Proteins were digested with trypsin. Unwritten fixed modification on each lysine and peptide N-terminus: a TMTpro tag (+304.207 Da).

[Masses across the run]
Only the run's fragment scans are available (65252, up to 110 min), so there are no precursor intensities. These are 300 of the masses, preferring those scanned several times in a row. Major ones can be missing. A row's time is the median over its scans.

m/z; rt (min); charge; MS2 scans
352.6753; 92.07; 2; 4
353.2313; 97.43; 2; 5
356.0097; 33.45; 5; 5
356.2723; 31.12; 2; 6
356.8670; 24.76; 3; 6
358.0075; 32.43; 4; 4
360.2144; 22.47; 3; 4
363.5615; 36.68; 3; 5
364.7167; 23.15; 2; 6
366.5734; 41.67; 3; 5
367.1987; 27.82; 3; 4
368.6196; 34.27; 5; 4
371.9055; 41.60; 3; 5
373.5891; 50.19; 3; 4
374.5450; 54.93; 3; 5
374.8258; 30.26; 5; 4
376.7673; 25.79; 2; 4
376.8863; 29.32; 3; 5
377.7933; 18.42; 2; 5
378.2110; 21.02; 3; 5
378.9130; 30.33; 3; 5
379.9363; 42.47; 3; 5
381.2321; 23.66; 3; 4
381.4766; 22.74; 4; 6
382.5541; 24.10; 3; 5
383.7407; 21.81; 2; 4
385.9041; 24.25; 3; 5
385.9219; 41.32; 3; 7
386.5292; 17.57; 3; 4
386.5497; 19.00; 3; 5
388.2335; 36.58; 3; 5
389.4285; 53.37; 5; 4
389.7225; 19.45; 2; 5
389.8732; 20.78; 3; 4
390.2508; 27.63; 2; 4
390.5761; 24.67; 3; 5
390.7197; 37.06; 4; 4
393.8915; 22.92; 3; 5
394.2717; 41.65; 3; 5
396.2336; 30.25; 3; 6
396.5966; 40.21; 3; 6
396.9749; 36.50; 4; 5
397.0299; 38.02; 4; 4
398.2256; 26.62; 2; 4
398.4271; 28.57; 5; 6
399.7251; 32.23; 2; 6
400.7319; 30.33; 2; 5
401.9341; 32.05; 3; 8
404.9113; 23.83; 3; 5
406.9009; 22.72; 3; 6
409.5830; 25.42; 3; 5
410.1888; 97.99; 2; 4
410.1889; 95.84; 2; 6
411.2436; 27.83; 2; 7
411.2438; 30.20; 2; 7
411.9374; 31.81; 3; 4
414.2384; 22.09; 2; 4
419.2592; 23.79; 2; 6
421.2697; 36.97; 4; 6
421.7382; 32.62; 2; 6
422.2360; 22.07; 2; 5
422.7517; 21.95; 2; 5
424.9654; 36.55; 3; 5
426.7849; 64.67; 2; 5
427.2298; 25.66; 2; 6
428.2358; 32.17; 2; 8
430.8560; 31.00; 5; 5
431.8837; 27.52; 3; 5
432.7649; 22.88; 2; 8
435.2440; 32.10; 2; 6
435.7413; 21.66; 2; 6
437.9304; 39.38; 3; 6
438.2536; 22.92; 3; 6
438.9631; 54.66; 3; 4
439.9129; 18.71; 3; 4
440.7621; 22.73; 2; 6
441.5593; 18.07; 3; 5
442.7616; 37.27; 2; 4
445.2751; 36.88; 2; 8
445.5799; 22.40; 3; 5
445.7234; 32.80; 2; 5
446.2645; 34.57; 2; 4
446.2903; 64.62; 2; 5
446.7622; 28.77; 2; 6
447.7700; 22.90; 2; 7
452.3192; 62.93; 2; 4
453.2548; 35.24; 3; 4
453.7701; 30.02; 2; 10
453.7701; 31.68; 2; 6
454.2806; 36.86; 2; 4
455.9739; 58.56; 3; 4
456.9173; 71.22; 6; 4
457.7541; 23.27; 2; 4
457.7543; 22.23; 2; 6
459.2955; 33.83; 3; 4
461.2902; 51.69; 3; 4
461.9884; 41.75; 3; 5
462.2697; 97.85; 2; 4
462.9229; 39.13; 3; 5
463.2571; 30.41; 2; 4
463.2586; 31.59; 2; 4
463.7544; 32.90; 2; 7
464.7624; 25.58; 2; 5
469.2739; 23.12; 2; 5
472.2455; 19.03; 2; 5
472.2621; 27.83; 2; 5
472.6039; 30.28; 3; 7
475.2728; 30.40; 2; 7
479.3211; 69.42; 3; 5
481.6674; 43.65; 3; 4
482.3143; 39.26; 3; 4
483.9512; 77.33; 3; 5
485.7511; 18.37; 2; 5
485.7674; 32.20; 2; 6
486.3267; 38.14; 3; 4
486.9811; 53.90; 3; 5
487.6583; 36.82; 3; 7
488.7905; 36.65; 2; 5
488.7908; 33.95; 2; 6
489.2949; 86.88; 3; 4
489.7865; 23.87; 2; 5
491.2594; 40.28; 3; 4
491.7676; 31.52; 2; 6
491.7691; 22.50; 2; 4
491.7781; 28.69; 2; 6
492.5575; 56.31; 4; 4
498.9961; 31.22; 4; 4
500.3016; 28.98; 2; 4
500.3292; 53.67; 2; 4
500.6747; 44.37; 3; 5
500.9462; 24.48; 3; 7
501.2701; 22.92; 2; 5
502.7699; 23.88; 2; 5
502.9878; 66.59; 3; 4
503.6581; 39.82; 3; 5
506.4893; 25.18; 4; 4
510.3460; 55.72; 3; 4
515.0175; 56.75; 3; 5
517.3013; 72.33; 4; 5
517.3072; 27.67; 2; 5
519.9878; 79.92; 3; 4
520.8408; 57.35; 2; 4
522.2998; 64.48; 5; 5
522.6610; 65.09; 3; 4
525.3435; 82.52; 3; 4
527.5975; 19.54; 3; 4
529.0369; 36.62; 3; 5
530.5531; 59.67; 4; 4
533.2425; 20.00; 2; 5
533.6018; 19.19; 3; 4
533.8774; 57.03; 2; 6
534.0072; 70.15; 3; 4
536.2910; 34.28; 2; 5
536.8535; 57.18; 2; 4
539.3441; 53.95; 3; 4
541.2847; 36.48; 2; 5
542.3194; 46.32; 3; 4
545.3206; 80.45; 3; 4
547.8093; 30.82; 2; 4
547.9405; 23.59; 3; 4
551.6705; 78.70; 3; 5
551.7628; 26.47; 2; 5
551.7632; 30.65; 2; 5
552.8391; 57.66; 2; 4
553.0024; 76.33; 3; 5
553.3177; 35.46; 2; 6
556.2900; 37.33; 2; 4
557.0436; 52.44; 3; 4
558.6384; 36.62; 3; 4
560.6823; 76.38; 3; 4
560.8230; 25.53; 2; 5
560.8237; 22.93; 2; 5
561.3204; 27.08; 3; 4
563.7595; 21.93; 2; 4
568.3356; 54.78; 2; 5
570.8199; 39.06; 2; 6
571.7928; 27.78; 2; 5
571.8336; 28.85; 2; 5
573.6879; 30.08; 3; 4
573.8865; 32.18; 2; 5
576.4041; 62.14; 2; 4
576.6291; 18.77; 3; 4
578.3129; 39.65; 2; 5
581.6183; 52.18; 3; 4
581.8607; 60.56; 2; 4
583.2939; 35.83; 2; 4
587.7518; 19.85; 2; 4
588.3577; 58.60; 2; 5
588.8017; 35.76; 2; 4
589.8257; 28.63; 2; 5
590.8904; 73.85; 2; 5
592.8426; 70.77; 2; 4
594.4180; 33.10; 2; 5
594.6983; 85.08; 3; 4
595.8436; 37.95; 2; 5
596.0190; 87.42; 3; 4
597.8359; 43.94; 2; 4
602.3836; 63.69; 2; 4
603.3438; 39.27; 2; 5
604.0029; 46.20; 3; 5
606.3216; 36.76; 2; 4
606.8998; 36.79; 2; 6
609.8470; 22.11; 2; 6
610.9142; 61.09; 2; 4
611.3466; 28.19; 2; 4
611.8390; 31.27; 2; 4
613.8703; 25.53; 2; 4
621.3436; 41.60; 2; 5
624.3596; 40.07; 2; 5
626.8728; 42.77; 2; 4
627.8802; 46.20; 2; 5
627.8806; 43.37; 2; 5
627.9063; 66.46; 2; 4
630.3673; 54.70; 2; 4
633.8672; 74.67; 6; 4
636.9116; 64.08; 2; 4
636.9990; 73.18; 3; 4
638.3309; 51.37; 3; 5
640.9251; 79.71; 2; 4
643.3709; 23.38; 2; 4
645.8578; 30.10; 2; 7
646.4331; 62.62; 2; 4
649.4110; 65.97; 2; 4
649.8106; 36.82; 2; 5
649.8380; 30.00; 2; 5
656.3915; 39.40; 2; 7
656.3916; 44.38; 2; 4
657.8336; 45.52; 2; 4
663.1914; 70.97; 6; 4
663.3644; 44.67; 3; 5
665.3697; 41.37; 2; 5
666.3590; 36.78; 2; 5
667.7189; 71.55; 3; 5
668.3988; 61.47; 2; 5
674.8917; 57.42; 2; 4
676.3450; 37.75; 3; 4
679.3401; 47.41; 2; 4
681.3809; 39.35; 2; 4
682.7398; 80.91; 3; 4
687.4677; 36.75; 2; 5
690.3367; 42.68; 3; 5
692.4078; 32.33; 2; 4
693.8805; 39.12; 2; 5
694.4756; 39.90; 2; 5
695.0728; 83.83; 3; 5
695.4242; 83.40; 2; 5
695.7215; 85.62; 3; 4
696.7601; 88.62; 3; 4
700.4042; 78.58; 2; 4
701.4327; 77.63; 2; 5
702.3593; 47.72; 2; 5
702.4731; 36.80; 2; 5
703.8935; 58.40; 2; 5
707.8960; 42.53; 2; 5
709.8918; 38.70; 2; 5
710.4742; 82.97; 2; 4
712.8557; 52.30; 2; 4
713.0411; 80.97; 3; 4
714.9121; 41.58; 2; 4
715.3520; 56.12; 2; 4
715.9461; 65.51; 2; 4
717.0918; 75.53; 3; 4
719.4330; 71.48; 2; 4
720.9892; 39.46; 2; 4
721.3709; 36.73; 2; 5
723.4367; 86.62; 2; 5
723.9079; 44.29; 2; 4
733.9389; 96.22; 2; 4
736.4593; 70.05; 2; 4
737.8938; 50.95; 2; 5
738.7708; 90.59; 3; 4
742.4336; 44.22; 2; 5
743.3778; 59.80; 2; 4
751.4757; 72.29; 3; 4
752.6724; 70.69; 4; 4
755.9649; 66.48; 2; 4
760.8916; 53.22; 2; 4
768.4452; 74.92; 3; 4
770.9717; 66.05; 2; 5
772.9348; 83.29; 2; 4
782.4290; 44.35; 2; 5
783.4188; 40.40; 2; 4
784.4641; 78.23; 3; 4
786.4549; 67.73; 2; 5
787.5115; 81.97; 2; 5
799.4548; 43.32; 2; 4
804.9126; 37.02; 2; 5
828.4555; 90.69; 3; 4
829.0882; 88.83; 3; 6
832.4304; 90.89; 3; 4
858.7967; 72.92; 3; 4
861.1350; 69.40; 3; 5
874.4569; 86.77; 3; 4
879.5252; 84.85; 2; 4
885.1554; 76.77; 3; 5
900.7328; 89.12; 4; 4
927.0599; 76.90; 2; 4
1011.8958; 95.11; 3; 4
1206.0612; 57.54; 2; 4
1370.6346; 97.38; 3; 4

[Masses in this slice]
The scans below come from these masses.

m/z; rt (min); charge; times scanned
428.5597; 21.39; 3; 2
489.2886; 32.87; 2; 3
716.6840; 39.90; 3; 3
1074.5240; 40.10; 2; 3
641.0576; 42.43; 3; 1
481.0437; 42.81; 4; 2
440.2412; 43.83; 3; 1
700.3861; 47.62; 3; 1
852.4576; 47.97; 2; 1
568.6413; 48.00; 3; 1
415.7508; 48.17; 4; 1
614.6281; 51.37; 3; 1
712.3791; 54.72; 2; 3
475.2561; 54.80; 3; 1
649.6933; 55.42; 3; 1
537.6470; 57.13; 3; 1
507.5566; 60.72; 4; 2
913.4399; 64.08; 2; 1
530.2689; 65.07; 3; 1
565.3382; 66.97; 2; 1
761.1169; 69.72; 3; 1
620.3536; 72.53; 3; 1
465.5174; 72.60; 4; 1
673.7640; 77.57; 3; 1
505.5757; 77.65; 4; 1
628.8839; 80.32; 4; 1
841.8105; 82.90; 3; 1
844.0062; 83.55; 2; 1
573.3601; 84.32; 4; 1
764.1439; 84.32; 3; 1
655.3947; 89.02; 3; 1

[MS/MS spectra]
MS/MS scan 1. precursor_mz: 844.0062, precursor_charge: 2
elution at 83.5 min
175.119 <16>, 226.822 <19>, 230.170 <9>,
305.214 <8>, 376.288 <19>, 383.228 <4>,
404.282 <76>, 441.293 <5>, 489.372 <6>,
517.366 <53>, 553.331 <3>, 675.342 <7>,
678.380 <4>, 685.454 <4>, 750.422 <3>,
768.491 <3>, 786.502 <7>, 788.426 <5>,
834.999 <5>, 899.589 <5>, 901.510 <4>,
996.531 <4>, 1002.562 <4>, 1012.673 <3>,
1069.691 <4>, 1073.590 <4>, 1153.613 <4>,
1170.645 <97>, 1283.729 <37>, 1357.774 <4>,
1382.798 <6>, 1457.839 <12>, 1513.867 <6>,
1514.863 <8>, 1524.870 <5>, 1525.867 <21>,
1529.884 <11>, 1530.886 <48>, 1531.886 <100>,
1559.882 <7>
Fragment annotation:
- 175.119: y1
- 675.342: y6
- 788.426: y7
- 901.510: y8
- 1002.562: y9
- 1073.590: y10
- 1170.645: y11
- 1283.729: y12
- 404.282: b1
- 517.366: b2
- 685.454: b4
- 786.502: b5
- 899.589: b6
- 1012.673: b7
- 1069.691: b8
- 1153.613: y11-17
- 768.491: b5-18
- 376.288: a1
- 489.372: a2
- 834.999: prec-18^2
- 383.228: internal IPAT
- 553.331: internal PATILG
- 305.214: whole tag
Best hit: VIPATILGIQSDR
How sure: 99%

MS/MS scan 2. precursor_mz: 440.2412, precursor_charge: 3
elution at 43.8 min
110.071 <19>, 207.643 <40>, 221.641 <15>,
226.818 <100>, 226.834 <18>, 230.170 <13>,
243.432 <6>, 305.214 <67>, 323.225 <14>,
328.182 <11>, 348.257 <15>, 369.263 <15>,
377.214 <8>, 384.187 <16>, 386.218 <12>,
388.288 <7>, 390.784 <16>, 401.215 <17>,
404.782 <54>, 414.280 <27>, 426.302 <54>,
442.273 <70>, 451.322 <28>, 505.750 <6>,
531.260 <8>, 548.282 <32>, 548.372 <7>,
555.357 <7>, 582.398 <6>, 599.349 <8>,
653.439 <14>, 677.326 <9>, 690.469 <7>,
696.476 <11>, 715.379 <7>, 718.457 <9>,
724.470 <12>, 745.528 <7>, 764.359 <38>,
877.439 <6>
Fragment annotation:
- 401.215: y3
- 548.282: y4
- 677.326: y5
- 764.359: y6
- 877.439: y7
- 442.273: b1
- 221.641: b1^2
- 555.357: b2
- 386.218: b4^2
- 384.187: y3-17
- 531.260: y4-17
- 377.214: b4-18^2
- 414.280: a1
- 110.071: imm. H
- 305.214: whole tag
Best hit: HLSEFPER
How sure: 99%

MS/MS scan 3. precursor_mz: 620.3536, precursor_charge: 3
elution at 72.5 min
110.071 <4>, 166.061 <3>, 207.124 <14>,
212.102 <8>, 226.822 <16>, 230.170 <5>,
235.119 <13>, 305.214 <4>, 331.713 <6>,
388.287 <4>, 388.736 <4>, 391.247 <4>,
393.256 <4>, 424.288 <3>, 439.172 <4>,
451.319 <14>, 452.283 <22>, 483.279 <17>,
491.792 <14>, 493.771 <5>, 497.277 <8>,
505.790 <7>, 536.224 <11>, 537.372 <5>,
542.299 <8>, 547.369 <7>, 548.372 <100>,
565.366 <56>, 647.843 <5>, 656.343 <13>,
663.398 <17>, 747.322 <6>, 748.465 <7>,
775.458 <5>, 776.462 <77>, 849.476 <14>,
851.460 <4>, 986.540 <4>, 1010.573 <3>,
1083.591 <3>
Fragment annotation:
- 451.319: y1
- 548.372: y2
- 663.398: y3
- 849.476: y4
- 986.540: y5
- 493.771: y5^2
- 1083.591: y6
- 542.299: y6^2
- 647.843: y8^2
- 452.283: b1
- 565.366: b2
- 776.462: b4
- 1010.573: b6
- 505.790: b6^2
- 656.343: b8^2
- 497.277: b6-17^2
- 424.288: a1
- 537.372: a2
- 748.465: a4
- 207.124: internal PH-28
- 212.102: internal PN
- 235.119: internal PH
- 439.172: internal HWD
- 536.224: internal PHWD
- 747.322: internal PNPHWD
- 110.071: imm. H
- 305.214: whole tag
Best hit: FLPNPHWDPK
How sure: 99%

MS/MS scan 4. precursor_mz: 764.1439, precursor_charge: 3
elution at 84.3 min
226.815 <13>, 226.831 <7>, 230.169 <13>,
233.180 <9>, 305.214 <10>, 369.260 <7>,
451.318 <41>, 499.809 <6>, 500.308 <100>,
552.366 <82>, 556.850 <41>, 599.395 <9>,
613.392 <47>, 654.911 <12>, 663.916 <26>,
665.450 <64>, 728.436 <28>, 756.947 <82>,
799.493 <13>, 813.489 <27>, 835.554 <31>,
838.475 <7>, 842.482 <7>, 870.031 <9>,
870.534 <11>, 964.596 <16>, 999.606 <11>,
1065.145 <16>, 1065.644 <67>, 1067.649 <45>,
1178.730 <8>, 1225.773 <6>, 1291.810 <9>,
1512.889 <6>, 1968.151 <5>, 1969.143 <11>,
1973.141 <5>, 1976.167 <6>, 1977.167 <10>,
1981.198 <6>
Fragment annotation:
- 451.318: y1
- 552.366: y2
- 665.450: y3
- 835.554: y5
- 964.596: y6
- 1065.644: y7
- 1178.730: y8
- 1291.810: y9
- 369.260: b1^2
- 999.606: b3
- 500.308: b3^2
- 556.850: b4^2
- 1225.773: b5
- 613.392: b5^2
- 663.916: b6^2
- 728.436: b7^2
- 1512.889: b8
- 756.947: b8^2
- 813.489: b9^2
- 870.031: b10^2
- 654.911: b6-18^2
- 305.214: whole tag
- 870.534: b10^2 M+1
Best hit: KFDILTEGIITK
How sure: 99%

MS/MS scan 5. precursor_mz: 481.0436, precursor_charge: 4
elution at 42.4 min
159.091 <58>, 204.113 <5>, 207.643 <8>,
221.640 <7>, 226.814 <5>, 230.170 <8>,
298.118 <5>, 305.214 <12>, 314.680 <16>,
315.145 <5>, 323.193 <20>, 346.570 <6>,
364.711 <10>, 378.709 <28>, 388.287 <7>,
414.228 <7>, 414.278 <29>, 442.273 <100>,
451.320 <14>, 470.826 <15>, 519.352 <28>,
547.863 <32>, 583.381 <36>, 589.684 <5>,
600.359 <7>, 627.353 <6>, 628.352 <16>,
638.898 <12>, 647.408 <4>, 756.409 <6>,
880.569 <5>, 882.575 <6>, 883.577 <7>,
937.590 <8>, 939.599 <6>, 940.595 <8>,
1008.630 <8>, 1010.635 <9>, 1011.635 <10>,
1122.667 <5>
Fragment annotation:
- 451.320: y1
- 470.826: y3^2
- 519.352: y4^2
- 346.570: y4^3
- 547.863: y5^2
- 583.381: y6^2
- 647.408: y7^2
- 442.273: b1
- 221.640: b1^2
- 628.352: b2
- 314.680: b2^2
- 756.409: b3
- 378.709: b3^2
- 414.228: b4^2
- 638.898: y7-17^2
- 414.278: a1
- 600.359: a2
- 315.145: internal WQ
- 159.091: imm. W
- 305.214: whole tag
Best hit: HWQAGPGKK
How sure: 99%

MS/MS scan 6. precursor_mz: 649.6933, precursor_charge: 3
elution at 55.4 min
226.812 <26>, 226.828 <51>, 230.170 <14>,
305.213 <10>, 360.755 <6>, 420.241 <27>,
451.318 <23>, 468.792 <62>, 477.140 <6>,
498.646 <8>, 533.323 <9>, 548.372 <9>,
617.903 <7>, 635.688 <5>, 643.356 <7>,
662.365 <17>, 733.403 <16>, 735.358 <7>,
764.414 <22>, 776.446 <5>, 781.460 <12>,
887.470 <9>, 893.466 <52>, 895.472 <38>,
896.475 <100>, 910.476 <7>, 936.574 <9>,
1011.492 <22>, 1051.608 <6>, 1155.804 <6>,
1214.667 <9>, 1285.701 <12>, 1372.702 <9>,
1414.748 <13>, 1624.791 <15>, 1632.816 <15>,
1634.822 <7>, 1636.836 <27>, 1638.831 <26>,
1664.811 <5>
Fragment annotation:
- 360.755: y3^2
- 936.574: y5
- 468.792: y5^2
- 1051.608: y6
- 1214.667: y7
- 1285.701: y8
- 643.356: y8^2
- 1414.748: y9
- 764.414: y10^2
- 420.241: b1
- 533.323: b2
- 662.365: b3
- 733.403: b4
- 1011.492: b6
- 305.213: whole tag
Best hit: DIEAYDSEKLR
How sure: 99%

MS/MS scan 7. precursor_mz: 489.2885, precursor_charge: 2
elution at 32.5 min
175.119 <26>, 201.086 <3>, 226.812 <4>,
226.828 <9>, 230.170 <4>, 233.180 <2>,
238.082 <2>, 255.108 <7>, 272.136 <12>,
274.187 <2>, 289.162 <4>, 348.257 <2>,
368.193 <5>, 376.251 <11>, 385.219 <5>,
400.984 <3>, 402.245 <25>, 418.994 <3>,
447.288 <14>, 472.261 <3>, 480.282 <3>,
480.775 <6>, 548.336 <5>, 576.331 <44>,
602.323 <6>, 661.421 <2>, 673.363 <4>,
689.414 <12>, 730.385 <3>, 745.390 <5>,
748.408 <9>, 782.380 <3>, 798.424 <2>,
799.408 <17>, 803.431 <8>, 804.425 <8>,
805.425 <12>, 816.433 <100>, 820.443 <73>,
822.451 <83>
Fragment annotation: none
Best hit: unknown

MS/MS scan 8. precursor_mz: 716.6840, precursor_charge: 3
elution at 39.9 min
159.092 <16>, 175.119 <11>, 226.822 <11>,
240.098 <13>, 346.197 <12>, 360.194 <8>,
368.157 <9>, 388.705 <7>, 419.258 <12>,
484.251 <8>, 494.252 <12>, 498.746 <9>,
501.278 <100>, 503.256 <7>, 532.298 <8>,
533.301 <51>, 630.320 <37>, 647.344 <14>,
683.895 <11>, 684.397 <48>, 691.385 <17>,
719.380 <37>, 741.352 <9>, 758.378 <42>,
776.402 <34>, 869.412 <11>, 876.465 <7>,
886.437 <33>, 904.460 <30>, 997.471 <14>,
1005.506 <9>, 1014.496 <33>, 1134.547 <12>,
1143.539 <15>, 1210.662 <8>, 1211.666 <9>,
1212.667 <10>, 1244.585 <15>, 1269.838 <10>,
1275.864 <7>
Fragment annotation:
- 175.119: y1
- 501.278: y5
- 630.320: y6
- 758.378: y7
- 886.437: y8
- 1014.496: y9
- 1143.539: y10
- 1244.585: y11
- 419.258: b1
- 533.301: b2
- 719.380: b3
- 776.402: b4
- 904.460: b5
- 1005.506: b6
- 1134.547: b7
- 484.251: y5-17
- 741.352: y7-17
- 869.412: y8-17
- 997.471: y9-17
- 498.746: y9-18^2
- 691.385: a3
- 876.465: a5
- 159.092: imm. W
Best hit: NNWGQTEQQQEPSAAR
How sure: 99%

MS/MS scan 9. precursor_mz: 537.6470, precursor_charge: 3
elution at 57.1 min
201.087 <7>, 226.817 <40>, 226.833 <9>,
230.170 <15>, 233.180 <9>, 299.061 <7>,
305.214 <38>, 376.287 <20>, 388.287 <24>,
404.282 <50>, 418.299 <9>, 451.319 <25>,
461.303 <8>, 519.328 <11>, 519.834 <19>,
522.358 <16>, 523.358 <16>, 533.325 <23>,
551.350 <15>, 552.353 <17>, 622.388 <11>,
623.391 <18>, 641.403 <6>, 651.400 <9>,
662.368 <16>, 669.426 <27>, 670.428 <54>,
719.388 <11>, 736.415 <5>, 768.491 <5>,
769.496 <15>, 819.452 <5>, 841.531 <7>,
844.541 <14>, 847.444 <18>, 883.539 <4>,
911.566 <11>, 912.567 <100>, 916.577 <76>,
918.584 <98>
Fragment annotation:
- 651.400: y3
- 418.299: b1
- 533.325: b2
- 662.368: b3
- 719.388: b4
- 847.444: b5
- 201.087: y2-18
- 819.452: a5
- 305.214: whole tag
Best hit: LDEGQLKEA
How sure: 90%

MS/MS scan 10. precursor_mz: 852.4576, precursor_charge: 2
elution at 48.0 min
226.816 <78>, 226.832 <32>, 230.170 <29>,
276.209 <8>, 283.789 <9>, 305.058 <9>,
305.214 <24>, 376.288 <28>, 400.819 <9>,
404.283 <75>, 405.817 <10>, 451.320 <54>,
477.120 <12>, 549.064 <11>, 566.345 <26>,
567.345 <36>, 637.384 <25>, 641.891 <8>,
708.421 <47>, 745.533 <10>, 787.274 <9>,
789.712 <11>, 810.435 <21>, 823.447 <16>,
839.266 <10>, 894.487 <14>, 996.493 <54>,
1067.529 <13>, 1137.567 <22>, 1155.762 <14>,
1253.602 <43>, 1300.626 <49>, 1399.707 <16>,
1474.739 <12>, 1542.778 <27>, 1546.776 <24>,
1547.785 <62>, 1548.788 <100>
Fragment annotation:
- 451.320: y1
- 566.345: y2
- 637.384: y3
- 708.421: y4
- 823.447: y5
- 894.487: y6
- 1137.567: y9
- 1300.626: y10
- 404.283: b1
- 567.345: b2
- 810.435: b5
- 996.493: b7
- 1067.529: b8
- 1253.602: b10
- 376.288: a1
- 305.214: whole tag
Best hit: VYGGEADAADK
How sure: 99%

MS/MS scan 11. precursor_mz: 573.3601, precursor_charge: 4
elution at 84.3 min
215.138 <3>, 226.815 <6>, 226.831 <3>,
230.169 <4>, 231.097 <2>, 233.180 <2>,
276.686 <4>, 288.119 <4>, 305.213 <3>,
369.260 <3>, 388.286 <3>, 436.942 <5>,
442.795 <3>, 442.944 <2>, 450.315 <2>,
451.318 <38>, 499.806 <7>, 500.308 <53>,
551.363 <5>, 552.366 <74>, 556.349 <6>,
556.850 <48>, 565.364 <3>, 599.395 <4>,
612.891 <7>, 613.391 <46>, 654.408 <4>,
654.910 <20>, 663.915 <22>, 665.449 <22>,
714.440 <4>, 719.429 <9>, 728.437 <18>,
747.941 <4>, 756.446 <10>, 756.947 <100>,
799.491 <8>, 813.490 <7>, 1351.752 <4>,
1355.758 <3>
Same neutral mass as scan 4, at another charge and at about the same time. The peaks in common include that scan's b5^2, b6^2, b7^2, b8^2, b9^2, y1, y2 and y3.
Fragment annotation:
- 451.318: y1
- 552.366: y2
- 276.686: y2^2
- 665.449: y3
- 369.260: b1^2
- 442.795: b2^2
- 500.308: b3^2
- 556.850: b4^2
- 613.391: b5^2
- 663.915: b6^2
- 728.437: b7^2
- 756.947: b8^2
- 813.490: b9^2
- 654.910: b6-18^2
- 719.429: b7-18^2
- 747.941: b8-18^2
- 215.138: internal LT
- 231.097: internal TE
- 288.119: internal TEG
- 305.213: whole tag
Best hit: KFDILTEGIITK
How sure: 99%

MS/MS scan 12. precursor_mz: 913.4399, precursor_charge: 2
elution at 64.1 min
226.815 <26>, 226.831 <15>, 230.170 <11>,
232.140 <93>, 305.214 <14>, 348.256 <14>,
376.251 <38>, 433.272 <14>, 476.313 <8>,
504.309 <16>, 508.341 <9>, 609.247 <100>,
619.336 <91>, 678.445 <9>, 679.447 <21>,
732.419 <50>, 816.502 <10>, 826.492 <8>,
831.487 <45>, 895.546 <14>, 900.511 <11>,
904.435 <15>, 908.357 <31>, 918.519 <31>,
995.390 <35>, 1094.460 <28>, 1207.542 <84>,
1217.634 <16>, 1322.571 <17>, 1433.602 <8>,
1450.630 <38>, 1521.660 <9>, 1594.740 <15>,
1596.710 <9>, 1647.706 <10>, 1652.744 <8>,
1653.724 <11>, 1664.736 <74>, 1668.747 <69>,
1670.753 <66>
Fragment annotation:
- 232.140: y2
- 609.247: y5
- 908.357: y8
- 995.390: y9
- 1094.460: y10
- 1207.542: y11
- 1322.571: y12
- 1450.630: y14
- 376.251: b1
- 433.272: b2
- 504.309: b3
- 619.336: b4
- 732.419: b5
- 831.487: b6
- 918.519: b7
- 1217.634: b10
- 1594.740: b13
- 1433.602: y14-17
- 900.511: b7-18
- 348.256: a1
- 476.313: a3
- 904.435: prec-18^2
- 305.214: whole tag
Best hit: AGADIVSPSDMMDGR
How sure: 99%

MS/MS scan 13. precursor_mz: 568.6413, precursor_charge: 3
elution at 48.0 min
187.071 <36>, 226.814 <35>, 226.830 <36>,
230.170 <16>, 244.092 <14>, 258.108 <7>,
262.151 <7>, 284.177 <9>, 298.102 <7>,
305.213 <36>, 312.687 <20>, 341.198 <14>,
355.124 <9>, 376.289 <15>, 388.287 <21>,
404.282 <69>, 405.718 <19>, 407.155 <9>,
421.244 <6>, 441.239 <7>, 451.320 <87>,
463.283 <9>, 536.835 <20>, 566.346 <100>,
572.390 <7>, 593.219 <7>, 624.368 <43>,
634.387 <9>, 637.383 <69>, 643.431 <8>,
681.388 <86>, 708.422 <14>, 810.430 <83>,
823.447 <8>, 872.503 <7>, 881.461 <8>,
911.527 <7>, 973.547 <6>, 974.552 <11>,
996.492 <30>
The same neutral mass as scan 10, at another charge and at about the same time. The peaks in common include that scan's b1, b5, b7, y1, y2, y3, y4 and y5.
Fragment annotation:
- 451.320: y1
- 566.346: y2
- 637.383: y3
- 708.422: y4
- 823.447: y5
- 404.282: b1
- 624.368: b3
- 681.388: b4
- 810.430: b5
- 881.461: b6
- 996.492: b7
- 376.289: a1
- 187.071: internal GE
- 244.092: internal GGE
- 258.108: internal GEA
- 407.155: internal YGGE
- 305.213: whole tag
Best hit: VYGGEADAADK
How sure: 99%

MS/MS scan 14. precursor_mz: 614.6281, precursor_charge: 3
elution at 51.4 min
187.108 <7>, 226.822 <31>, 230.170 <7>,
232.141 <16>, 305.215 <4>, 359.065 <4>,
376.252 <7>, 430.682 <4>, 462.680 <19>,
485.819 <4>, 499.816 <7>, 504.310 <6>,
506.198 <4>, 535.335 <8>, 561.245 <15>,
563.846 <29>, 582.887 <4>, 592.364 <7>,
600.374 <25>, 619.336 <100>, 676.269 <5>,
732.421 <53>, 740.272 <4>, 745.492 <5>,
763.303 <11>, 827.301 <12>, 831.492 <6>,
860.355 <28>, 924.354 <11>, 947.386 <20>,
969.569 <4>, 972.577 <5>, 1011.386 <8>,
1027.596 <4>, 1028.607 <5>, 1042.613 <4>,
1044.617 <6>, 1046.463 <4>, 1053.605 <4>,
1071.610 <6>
Compared with scan 12, the neutral mass is about 16.00 Da heavier. Shared peaks include that scan's b1, b3, b4, b5, b6 and y2. Moved by the same mass: that scan's y8 to 924.354, y9 to 1011.386.
Fragment annotation:
- 232.141: y2
- 740.272: y6
- 827.301: y7
- 924.354: y8
- 462.680: y8^2
- 1011.386: y9
- 506.198: y9^2
- 376.252: b1
- 504.310: b3
- 619.336: b4
- 732.421: b5
- 831.492: b6
- 561.245: y5-64
- 676.269: y6-64
- 763.303: y7-64
- 860.355: y8-64
- 430.682: y8-64^2
- 947.386: y9-64
- 1046.463: y10-64
- 187.108: internal VS
- 305.215: whole tag
Best hit: AGADIVSPSDMM[Oxidation]DGR
How sure: 55%
Alternatives: AGADIVSPSDM[Oxidation]MDGR (40%)
Localization is not certain.

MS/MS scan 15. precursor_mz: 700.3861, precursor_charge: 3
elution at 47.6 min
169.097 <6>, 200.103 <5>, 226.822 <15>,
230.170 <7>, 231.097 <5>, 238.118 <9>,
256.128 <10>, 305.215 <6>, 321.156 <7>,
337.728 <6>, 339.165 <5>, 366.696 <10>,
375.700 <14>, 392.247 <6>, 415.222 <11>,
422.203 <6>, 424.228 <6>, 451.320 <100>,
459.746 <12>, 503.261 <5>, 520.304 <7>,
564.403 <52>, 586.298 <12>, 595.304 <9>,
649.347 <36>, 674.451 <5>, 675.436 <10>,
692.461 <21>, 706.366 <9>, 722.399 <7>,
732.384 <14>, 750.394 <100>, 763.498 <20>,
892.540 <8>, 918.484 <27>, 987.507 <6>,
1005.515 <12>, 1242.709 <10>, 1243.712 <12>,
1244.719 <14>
Fragment annotation:
- 451.320: y1
- 564.403: y2
- 692.461: y3
- 763.498: y4
- 892.540: y5
- 392.247: b1
- 520.304: b2
- 649.347: b3
- 750.394: b4
- 918.484: b6
- 1005.515: b7
- 674.451: y3-18
- 675.436: y3-17
- 732.384: b4-18
- 987.507: b7-18
- 722.399: a4
- 169.097: internal PA
- 200.103: internal AQ
- 231.097: internal ET
- 238.118: internal PAS-18
- 256.128: internal PAS
- 305.215: whole tag
Best hit: SQETPASTTEAQIK
How sure: 99%

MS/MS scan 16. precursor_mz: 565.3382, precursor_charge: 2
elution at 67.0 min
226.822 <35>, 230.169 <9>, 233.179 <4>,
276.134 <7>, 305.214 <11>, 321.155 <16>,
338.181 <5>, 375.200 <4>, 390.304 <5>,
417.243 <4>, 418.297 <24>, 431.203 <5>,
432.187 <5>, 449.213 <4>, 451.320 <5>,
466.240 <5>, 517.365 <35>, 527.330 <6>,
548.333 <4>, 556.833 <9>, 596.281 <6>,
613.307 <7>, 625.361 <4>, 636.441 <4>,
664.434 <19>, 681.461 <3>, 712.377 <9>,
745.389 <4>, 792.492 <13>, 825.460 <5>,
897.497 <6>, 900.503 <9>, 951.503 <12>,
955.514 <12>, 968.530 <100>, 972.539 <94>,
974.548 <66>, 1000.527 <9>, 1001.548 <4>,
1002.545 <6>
Fragment annotation:
- 338.181: y2
- 466.240: y4
- 613.307: y5
- 712.377: y6
- 418.297: b1
- 517.365: b2
- 664.434: b3
- 792.492: b5
- 321.155: y2-17
- 449.213: y4-17
- 596.281: y5-17
- 390.304: a1
- 636.441: a3
- 276.134: internal FAG
- 375.200: internal VFAG
- 305.214: whole tag
Best hit: IVFAGYR
How sure: 95%

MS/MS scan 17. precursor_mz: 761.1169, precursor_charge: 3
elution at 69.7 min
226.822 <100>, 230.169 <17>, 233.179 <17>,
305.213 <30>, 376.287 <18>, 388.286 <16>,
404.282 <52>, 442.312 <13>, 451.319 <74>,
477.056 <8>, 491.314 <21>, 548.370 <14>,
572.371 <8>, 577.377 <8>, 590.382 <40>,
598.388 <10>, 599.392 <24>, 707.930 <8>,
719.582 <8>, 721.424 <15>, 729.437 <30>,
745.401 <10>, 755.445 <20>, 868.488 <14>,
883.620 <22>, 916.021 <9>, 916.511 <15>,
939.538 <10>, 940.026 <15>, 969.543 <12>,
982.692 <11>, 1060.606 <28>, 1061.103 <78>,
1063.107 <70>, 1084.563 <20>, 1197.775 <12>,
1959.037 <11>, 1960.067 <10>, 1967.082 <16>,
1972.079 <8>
Fragment annotation:
- 451.319: y1
- 883.620: y2
- 442.312: y2^2
- 982.692: y3
- 1197.775: y5
- 599.392: y5^2
- 939.538: y11^2
- 404.282: b1
- 491.314: b2
- 590.382: b3
- 721.424: b4
- 868.488: b5
- 969.543: b6
- 1084.563: b7
- 916.021: b11^2
- 572.371: b3-18
- 376.287: a1
- 755.445: prec-17^3
- 305.213: whole tag
Best hit: VSVMFTDNTVKK
How sure: 99%

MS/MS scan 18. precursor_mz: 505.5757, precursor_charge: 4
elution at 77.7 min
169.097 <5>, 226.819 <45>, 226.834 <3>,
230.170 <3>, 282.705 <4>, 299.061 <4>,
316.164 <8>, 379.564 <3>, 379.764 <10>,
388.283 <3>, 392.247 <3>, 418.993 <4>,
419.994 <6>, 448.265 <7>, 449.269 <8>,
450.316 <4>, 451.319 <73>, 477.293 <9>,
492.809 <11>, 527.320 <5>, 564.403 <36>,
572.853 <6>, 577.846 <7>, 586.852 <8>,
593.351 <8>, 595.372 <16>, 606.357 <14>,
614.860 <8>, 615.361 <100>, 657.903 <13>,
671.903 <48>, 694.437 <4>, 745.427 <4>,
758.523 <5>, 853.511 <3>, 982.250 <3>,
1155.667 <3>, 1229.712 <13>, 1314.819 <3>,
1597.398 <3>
Fragment annotation:
- 451.319: y1
- 564.403: y2
- 282.705: y2^2
- 758.523: b4
- 379.764: b4^2
- 492.809: b6^2
- 586.852: b8^2
- 1229.712: b9
- 615.361: b9^2
- 671.903: b10^2
- 527.320: b7-18^2
- 1155.667: b8-17
- 577.846: b8-18^2
- 606.357: b9-18^2
Best hit: RLAIPESTGLLIK
How sure: 99%

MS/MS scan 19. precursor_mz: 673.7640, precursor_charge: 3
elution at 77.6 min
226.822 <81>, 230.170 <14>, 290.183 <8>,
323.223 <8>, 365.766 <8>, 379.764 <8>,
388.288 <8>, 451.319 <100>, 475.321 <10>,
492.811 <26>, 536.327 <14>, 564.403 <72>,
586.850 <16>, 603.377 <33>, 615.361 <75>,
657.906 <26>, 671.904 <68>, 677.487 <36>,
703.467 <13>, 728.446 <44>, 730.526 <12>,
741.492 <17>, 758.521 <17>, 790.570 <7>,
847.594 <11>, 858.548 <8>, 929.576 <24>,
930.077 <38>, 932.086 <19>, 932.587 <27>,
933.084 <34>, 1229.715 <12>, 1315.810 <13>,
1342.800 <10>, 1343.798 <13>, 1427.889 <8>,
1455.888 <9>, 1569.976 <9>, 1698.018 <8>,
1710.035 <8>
Same neutral mass as scan 18, at another charge and at about the same time. Shared peaks include that scan's b4^2, b6^2, b8^2, b9, b9^2, b10^2, y1 and y2.
Fragment annotation:
- 451.319: y1
- 564.403: y2
- 677.487: y3
- 790.570: y4
- 847.594: y5
- 323.223: b3^2
- 758.521: b4
- 379.764: b4^2
- 492.811: b6^2
- 536.327: b7^2
- 586.850: b8^2
- 1229.715: b9
- 615.361: b9^2
- 1342.800: b10
- 671.904: b10^2
- 1455.888: b11
- 728.446: b11^2
- 1427.889: y11-18
- 741.492: b4-17
- 730.526: a4
- 1343.798: b10 M+1
Best hit: RLAIPESTGLLIK
How sure: 99%

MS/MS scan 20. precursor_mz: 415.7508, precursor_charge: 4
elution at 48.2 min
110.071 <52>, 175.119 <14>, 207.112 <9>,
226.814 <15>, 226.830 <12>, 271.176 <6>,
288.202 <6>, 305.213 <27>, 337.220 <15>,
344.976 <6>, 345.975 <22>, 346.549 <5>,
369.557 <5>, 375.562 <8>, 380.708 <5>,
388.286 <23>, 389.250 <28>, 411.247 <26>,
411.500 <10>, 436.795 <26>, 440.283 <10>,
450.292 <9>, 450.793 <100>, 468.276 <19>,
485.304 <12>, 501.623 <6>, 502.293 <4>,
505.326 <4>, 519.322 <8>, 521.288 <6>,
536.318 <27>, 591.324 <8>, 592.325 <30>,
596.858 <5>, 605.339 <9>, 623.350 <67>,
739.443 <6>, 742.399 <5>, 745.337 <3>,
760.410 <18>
Fragment annotation:
- 175.119: y1
- 288.202: y2
- 389.250: y3
- 536.318: y4
- 623.350: y5
- 760.410: y6
- 380.708: y6^2
- 596.858: y7^2
- 468.276: b1
- 450.793: b2^2
- 519.322: b3^2
- 346.549: b3^3
- 375.562: b4^3
- 271.176: y2-17
- 605.339: y5-18
- 742.399: y6-18
- 440.283: a1
- 411.247: prec-18^4
- 110.071: imm. H
- 305.213: whole tag
- 411.500: prec-18^4 M+1
Best hit: YKHSFTLR
How sure: 99%

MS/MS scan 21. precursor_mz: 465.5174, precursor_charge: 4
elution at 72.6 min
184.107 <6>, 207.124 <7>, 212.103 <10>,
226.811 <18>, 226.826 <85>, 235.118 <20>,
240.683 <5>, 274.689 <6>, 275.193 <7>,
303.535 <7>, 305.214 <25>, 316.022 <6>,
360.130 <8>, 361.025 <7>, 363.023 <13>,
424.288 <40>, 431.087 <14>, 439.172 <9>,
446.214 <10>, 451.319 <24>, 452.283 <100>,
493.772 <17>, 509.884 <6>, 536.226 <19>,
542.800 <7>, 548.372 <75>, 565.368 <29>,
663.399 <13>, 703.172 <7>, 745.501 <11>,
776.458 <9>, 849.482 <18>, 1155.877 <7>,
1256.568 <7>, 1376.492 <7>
Same neutral mass as scan 3, in a different charge state and at about the same time. The peaks in common include scan 3's b1, b2, b4, y1, y2, y3, y4 and y5^2.
Fragment annotation:
- 451.319: y1
- 548.372: y2
- 274.689: y2^2
- 663.399: y3
- 849.482: y4
- 493.772: y5^2
- 452.283: b1
- 565.368: b2
- 776.458: b4
- 424.288: a1
- 184.107: internal PN-28
- 207.124: internal PH-28
- 212.103: internal PN
- 235.118: internal PH
- 439.172: internal HWD
- 446.214: internal PNPH
- 536.226: internal PHWD
- 305.214: whole tag
Best hit: FLPNPHWDPK
How sure: 99%

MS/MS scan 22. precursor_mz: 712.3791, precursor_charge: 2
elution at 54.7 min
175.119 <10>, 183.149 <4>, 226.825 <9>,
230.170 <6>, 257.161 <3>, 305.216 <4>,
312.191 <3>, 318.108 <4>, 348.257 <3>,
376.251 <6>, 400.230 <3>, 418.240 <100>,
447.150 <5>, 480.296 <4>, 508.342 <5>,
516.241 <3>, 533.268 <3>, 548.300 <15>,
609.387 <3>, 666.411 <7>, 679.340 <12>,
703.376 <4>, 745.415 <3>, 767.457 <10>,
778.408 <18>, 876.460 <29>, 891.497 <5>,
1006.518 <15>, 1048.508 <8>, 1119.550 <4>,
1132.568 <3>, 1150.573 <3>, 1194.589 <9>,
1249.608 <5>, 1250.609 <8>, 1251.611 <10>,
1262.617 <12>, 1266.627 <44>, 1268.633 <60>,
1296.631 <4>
Fragment annotation:
- 175.119: y1
- 418.240: y4
- 533.268: y5
- 745.415: y7
- 876.460: y8
- 1048.508: y10
- 376.251: b1
- 548.300: b3
- 679.340: b4
- 778.408: b5
- 891.497: b6
- 1006.518: b7
- 1150.573: b9
- 257.161: y2-17
- 400.230: y4-18
- 516.241: y5-17
- 1132.568: b9-18
- 348.257: a1
- 703.376: prec-18^2
- 305.216: whole tag
Best hit: AGDMVIDGSVR
How sure: 99%

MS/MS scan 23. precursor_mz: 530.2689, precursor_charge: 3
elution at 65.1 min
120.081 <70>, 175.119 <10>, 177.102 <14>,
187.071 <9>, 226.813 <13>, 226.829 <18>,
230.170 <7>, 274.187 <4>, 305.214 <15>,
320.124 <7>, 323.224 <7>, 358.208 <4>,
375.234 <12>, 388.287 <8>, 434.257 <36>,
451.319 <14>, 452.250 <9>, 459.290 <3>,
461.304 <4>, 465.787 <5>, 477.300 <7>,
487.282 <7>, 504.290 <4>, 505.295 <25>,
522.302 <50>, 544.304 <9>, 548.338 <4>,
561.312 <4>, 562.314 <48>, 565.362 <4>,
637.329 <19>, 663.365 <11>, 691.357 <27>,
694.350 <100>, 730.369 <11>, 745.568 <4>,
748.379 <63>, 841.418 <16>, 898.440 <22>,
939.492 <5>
Fragment annotation:
- 175.119: y1
- 274.187: y2
- 375.234: y3
- 522.302: y4
- 637.329: y5
- 694.350: y6
- 841.418: y7
- 898.440: y8
- 434.257: b1
- 505.295: b2
- 562.314: b3
- 691.357: b4
- 748.379: b5
- 358.208: y3-17
- 504.290: y4-18
- 487.282: b2-18
- 544.304: b3-18
- 730.369: b5-18
- 477.300: a2
- 663.365: a4
- 187.071: internal GE
- 320.124: internal FGD
- 120.081: imm. F
- 305.214: whole tag
Best hit: EAGEGFGDFTVR
How sure: 99%

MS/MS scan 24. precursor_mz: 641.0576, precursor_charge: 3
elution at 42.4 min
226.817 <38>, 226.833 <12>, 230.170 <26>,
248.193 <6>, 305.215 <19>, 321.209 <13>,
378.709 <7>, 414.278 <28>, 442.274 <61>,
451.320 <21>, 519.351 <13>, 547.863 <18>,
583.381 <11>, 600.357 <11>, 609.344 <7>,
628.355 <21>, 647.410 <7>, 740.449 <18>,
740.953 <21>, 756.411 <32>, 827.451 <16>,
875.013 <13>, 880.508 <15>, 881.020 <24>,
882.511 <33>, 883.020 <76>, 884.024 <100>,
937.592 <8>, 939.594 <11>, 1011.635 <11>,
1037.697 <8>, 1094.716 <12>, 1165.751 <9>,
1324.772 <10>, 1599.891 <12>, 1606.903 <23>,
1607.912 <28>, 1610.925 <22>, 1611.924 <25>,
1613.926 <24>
Same neutral mass as scan 5, in a different charge state and at about the same time. The peaks in common include scan 5's b2, b3, b3^2, y1, y4^2, y5^2, y6^2 and y7^2.
Fragment annotation:
- 451.320: y1
- 1037.697: y4
- 519.351: y4^2
- 1094.716: y5
- 547.863: y5^2
- 1165.751: y6
- 583.381: y6^2
- 647.410: y7^2
- 740.449: y8^2
- 442.274: b1
- 628.355: b2
- 756.411: b3
- 378.709: b3^2
- 827.451: b4
- 414.278: a1
- 600.357: a2
- 305.215: whole tag
- 740.953: y8^2 M+1
Best hit: HWQAGPGKK
How sure: 99%

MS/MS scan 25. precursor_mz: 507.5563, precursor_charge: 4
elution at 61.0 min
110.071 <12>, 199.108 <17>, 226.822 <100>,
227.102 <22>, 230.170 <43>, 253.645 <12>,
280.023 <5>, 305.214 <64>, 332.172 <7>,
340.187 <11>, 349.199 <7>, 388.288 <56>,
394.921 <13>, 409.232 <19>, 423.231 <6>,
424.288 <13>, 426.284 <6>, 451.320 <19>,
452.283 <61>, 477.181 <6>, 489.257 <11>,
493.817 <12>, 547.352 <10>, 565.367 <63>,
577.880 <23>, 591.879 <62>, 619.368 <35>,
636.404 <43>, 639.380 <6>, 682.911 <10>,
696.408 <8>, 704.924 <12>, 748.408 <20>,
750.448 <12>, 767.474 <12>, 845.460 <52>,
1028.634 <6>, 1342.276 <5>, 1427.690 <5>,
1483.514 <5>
Fragment annotation:
- 409.232: y3
- 253.645: y4^2
- 619.368: y5
- 748.408: y6
- 845.460: y7
- 423.231: y7^2
- 639.380: y8^2
- 696.408: y9^2
- 452.283: b1
- 565.367: b2
- 636.404: b3
- 750.448: b4
- 591.879: b5^2
- 704.924: b7^2
- 489.257: y4-17
- 547.352: b2-18
- 424.288: a1
- 199.108: internal PE-28
- 227.102: internal PE
- 332.172: internal PPH
- 340.187: internal PEL
- 110.071: imm. H
- 305.214: whole tag
Best hit: FLANKPELPPHR
How sure: 99%

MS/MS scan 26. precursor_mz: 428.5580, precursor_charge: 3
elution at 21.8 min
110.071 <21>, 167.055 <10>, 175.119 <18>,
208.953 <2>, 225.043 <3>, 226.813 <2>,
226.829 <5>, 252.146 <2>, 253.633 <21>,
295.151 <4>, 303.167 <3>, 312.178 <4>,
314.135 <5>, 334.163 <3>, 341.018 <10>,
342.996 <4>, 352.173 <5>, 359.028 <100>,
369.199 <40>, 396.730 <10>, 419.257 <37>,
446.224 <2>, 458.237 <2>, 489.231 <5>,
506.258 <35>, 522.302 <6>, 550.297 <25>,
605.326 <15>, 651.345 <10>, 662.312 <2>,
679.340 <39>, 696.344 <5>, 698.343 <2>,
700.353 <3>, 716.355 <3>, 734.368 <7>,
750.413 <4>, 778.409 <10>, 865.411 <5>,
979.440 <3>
Fragment annotation:
- 175.119: y1
- 312.178: y2
- 369.199: y3
- 506.258: y4
- 253.633: y4^2
- 605.326: y5
- 303.167: y5^2
- 734.368: y6
- 865.411: y7
- 419.257: b1
- 550.297: b2
- 679.340: b3
- 778.409: b4
- 458.237: b5^2
- 295.151: y2-17
- 352.173: y3-17
- 489.231: y4-17
- 716.355: y6-18
- 662.312: b3-17
- 522.302: a2
- 651.345: a3
- 750.413: a4
- 110.071: imm. H
Best hit: NMEVHGHR
How sure: 99%

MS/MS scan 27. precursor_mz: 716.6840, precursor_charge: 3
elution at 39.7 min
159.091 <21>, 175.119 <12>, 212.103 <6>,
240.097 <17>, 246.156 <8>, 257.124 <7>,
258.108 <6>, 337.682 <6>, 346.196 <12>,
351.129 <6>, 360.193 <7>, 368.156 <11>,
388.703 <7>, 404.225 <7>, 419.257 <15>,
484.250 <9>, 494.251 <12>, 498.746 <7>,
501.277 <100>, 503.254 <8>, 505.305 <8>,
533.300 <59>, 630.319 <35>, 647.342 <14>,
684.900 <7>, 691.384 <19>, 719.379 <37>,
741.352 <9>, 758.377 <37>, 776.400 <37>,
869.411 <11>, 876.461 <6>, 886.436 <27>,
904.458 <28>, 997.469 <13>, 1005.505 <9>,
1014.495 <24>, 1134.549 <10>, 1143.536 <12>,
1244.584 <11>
The same precursor as scan 8 and at about the same time. The peaks in common include that scan's y1, y5, y6, y7, y8, y9, y10 and y11.
Fragment annotation:
- 175.119: y1
- 246.156: y2
- 404.225: y4
- 501.277: y5
- 630.319: y6
- 758.377: y7
- 886.436: y8
- 1014.495: y9
- 1143.536: y10
- 1244.584: y11
- 419.257: b1
- 533.300: b2
- 719.379: b3
- 776.400: b4
- 904.458: b5
- 1005.505: b6
- 1134.549: b7
- 484.250: y5-17
- 741.352: y7-17
- 869.411: y8-17
- 997.469: y9-17
- 498.746: y9-18^2
- 505.305: a2
- 691.384: a3
- 876.461: a5
- 240.097: internal EQ-18
- 257.124: internal QQ
- 258.108: internal EQ
- 159.091: imm. W
Best hit: NNWGQTEQQQEPSAAR
How sure: 99%

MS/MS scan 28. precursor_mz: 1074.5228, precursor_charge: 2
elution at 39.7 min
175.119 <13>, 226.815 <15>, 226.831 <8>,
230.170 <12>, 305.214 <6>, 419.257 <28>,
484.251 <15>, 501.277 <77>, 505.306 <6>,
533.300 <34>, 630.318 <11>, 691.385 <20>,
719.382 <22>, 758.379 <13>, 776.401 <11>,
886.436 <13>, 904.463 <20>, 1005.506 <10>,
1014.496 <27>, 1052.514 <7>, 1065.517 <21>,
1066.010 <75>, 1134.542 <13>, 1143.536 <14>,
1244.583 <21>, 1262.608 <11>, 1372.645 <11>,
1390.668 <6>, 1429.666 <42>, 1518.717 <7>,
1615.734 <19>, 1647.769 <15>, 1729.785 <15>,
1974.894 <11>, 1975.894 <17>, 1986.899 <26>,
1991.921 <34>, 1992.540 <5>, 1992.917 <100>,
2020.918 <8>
Same neutral mass as scan 8, at another charge and at about the same time. Shared peaks include that scan's y1, y5, y6, y7, y8, y9, y10 and y11.
Fragment annotation:
- 175.119: y1
- 501.277: y5
- 630.318: y6
- 758.379: y7
- 886.436: y8
- 1014.496: y9
- 1143.536: y10
- 1244.583: y11
- 1372.645: y12
- 1429.666: y13
- 1615.734: y14
- 1729.785: y15
- 419.257: b1
- 533.300: b2
- 719.382: b3
- 776.401: b4
- 904.463: b5
- 1005.506: b6
- 1134.542: b7
- 1262.608: b8
- 1390.668: b9
- 1518.717: b10
- 1647.769: b11
- 484.251: y5-17
- 505.306: a2
- 691.385: a3
- 1065.517: prec-18^2
- 1066.010: prec-17^2
- 305.214: whole tag
Best hit: NNWGQTEQQQEPSAAR
How sure: 99%

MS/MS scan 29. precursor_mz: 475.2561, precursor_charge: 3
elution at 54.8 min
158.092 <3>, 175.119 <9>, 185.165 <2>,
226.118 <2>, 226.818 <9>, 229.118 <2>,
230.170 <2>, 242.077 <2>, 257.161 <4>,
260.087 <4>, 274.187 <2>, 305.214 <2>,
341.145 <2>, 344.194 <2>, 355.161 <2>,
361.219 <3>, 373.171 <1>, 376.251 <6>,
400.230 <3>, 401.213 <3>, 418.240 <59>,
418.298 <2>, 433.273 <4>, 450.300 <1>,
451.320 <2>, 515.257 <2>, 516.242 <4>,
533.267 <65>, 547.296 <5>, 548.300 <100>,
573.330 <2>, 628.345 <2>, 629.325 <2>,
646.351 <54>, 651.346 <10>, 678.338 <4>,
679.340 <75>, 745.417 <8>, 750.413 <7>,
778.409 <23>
Same neutral mass as scan 22, at another charge and at about the same time. The peaks in common include scan 22's b1, b3, b4, b5, y1, y4, y5 and y7.
Fragment annotation:
- 175.119: y1
- 274.187: y2
- 361.219: y3
- 418.240: y4
- 533.267: y5
- 646.351: y6
- 745.417: y7
- 376.251: b1
- 433.273: b2
- 548.300: b3
- 679.340: b4
- 778.409: b5
- 158.092: y1-17
- 257.161: y2-17
- 344.194: y3-17
- 400.230: y4-18
- 401.213: y4-17
- 515.257: y5-18
- 516.242: y5-17
- 628.345: y6-18
- 629.325: y6-17
- 651.346: a4
- 750.413: a5
- 229.118: internal ID
- 242.077: internal DGS-18
- 260.087: internal DGS
- 373.171: internal IDGS
- 305.214: whole tag
Best hit: AGDMVIDGSVR
How sure: 99%

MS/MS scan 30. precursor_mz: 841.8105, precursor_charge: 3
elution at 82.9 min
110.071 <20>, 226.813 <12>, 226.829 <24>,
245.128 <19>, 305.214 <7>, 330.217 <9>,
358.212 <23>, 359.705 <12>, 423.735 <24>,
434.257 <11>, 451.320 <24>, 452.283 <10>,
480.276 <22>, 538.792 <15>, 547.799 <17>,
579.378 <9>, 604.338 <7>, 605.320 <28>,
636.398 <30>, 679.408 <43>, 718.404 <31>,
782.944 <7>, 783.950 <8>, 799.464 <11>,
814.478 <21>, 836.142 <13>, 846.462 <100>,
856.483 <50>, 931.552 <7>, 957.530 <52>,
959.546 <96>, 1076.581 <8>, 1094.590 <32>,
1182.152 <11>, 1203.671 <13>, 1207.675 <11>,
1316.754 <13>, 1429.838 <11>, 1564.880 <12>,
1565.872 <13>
Fragment annotation:
- 451.320: y1
- 579.378: y2
- 636.398: y3
- 799.464: y4
- 856.483: y5
- 957.530: y6
- 1094.590: y7
- 547.799: y7^2
- 1207.675: y8
- 604.338: y8^2
- 1564.880: y11
- 782.944: y11^2
- 434.257: b1
- 605.320: b3
- 718.404: b4
- 846.462: b5
- 959.546: b6
- 1203.671: b8
- 1316.754: b9
- 1429.838: b10
- 783.950: b11^2
- 1076.581: y7-18
- 538.792: y7-18^2
- 931.552: a6
- 836.142: prec-17^3
- 245.128: internal PF
- 358.212: internal IPF
- 452.283: internal LQIP
- 110.071: imm. H
- 305.214: whole tag
- 1565.872: y11 M+1
Best hit: ENGLQIPFIIHTGYGQK
How sure: 99%

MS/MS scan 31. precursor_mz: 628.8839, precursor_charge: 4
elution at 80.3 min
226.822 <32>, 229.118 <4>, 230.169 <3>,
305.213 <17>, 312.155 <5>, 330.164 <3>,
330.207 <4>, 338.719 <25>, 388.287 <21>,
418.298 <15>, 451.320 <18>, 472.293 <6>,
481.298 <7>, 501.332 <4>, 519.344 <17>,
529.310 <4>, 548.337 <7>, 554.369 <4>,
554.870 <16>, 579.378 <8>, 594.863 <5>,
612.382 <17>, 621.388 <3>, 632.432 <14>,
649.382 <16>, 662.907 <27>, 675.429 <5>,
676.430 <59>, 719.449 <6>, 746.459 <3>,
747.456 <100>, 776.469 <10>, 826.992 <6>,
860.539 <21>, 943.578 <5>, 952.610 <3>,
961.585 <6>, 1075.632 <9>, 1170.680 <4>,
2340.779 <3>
Fragment annotation:
- 451.320: y1
- 579.378: y2
- 676.430: y3
- 338.719: y3^2
- 554.870: y4^2
- 612.382: y5^2
- 662.907: y6^2
- 719.449: y7^2
- 776.469: y8^2
- 826.992: y9^2
- 418.298: b1
- 519.344: b2
- 632.432: b3
- 747.456: b4
- 860.539: b5
- 961.585: b6
- 1075.632: b7
- 330.207: y3-17^2
- 501.332: b2-18
- 943.578: b6-18
- 229.118: internal LD
- 312.155: internal TLD-18
- 330.164: internal TLD
- 548.337: internal DK
- 649.382: internal TDK
- 305.213: whole tag
Best hit: LTLDITNLTDKPQK
How sure: 99%

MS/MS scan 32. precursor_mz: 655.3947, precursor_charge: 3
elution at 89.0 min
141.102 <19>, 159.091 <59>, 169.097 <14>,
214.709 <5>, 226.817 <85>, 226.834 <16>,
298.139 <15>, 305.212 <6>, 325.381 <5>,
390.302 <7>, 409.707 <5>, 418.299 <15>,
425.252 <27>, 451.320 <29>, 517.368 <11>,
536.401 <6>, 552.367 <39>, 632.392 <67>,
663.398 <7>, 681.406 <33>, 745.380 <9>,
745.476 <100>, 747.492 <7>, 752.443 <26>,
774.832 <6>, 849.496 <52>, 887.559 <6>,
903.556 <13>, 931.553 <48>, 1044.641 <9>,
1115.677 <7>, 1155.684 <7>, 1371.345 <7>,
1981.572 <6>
Fragment annotation:
- 451.320: y1
- 552.367: y2
- 681.406: y3
- 752.443: y4
- 849.496: y5
- 425.252: y5^2
- 418.299: b1
- 517.368: b2
- 632.392: b3
- 745.476: b4
- 931.553: b5
- 1044.641: b6
- 1115.677: b7
- 663.398: y3-18
- 390.302: a1
- 903.556: a5
- 141.102: internal AP-28
- 169.097: internal AP
- 298.139: internal PAE
- 159.091: imm. W
- 305.212: whole tag
Best hit: IVDIWLAPAETK
How sure: 99%

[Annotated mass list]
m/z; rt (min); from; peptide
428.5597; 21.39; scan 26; NMEVHGHR
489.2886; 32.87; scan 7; unassigned
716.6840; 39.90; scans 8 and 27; NNWGQTEQQQEPSAAR
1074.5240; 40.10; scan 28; NNWGQTEQQQEPSAAR
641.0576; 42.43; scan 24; HWQAGPGKK
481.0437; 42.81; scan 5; HWQAGPGKK
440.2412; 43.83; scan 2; HLSEFPER
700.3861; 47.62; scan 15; SQETPASTTEAQIK
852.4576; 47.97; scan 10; VYGGEADAADK
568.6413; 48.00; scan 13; VYGGEADAADK
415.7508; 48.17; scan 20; YKHSFTLR
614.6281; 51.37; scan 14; AGADIVSPSDMM[Oxidation]DGR (site uncertain)
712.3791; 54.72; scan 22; AGDMVIDGSVR
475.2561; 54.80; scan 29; AGDMVIDGSVR
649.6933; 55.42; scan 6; DIEAYDSEKLR
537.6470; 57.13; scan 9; LDEGQLKEA
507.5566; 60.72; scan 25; FLANKPELPPHR
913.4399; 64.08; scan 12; AGADIVSPSDMMDGR
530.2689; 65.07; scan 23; EAGEGFGDFTVR
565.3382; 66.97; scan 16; IVFAGYR
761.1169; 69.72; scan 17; VSVMFTDNTVKK
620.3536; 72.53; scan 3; FLPNPHWDPK
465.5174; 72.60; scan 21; FLPNPHWDPK
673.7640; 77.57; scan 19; RLAIPESTGLLIK
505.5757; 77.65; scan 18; RLAIPESTGLLIK
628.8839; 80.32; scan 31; LTLDITNLTDKPQK
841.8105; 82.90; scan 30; ENGLQIPFIIHTGYGQK
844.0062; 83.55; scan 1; VIPATILGIQSDR
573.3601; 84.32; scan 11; KFDILTEGIITK
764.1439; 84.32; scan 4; KFDILTEGIITK
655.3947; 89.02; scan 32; IVDIWLAPAETK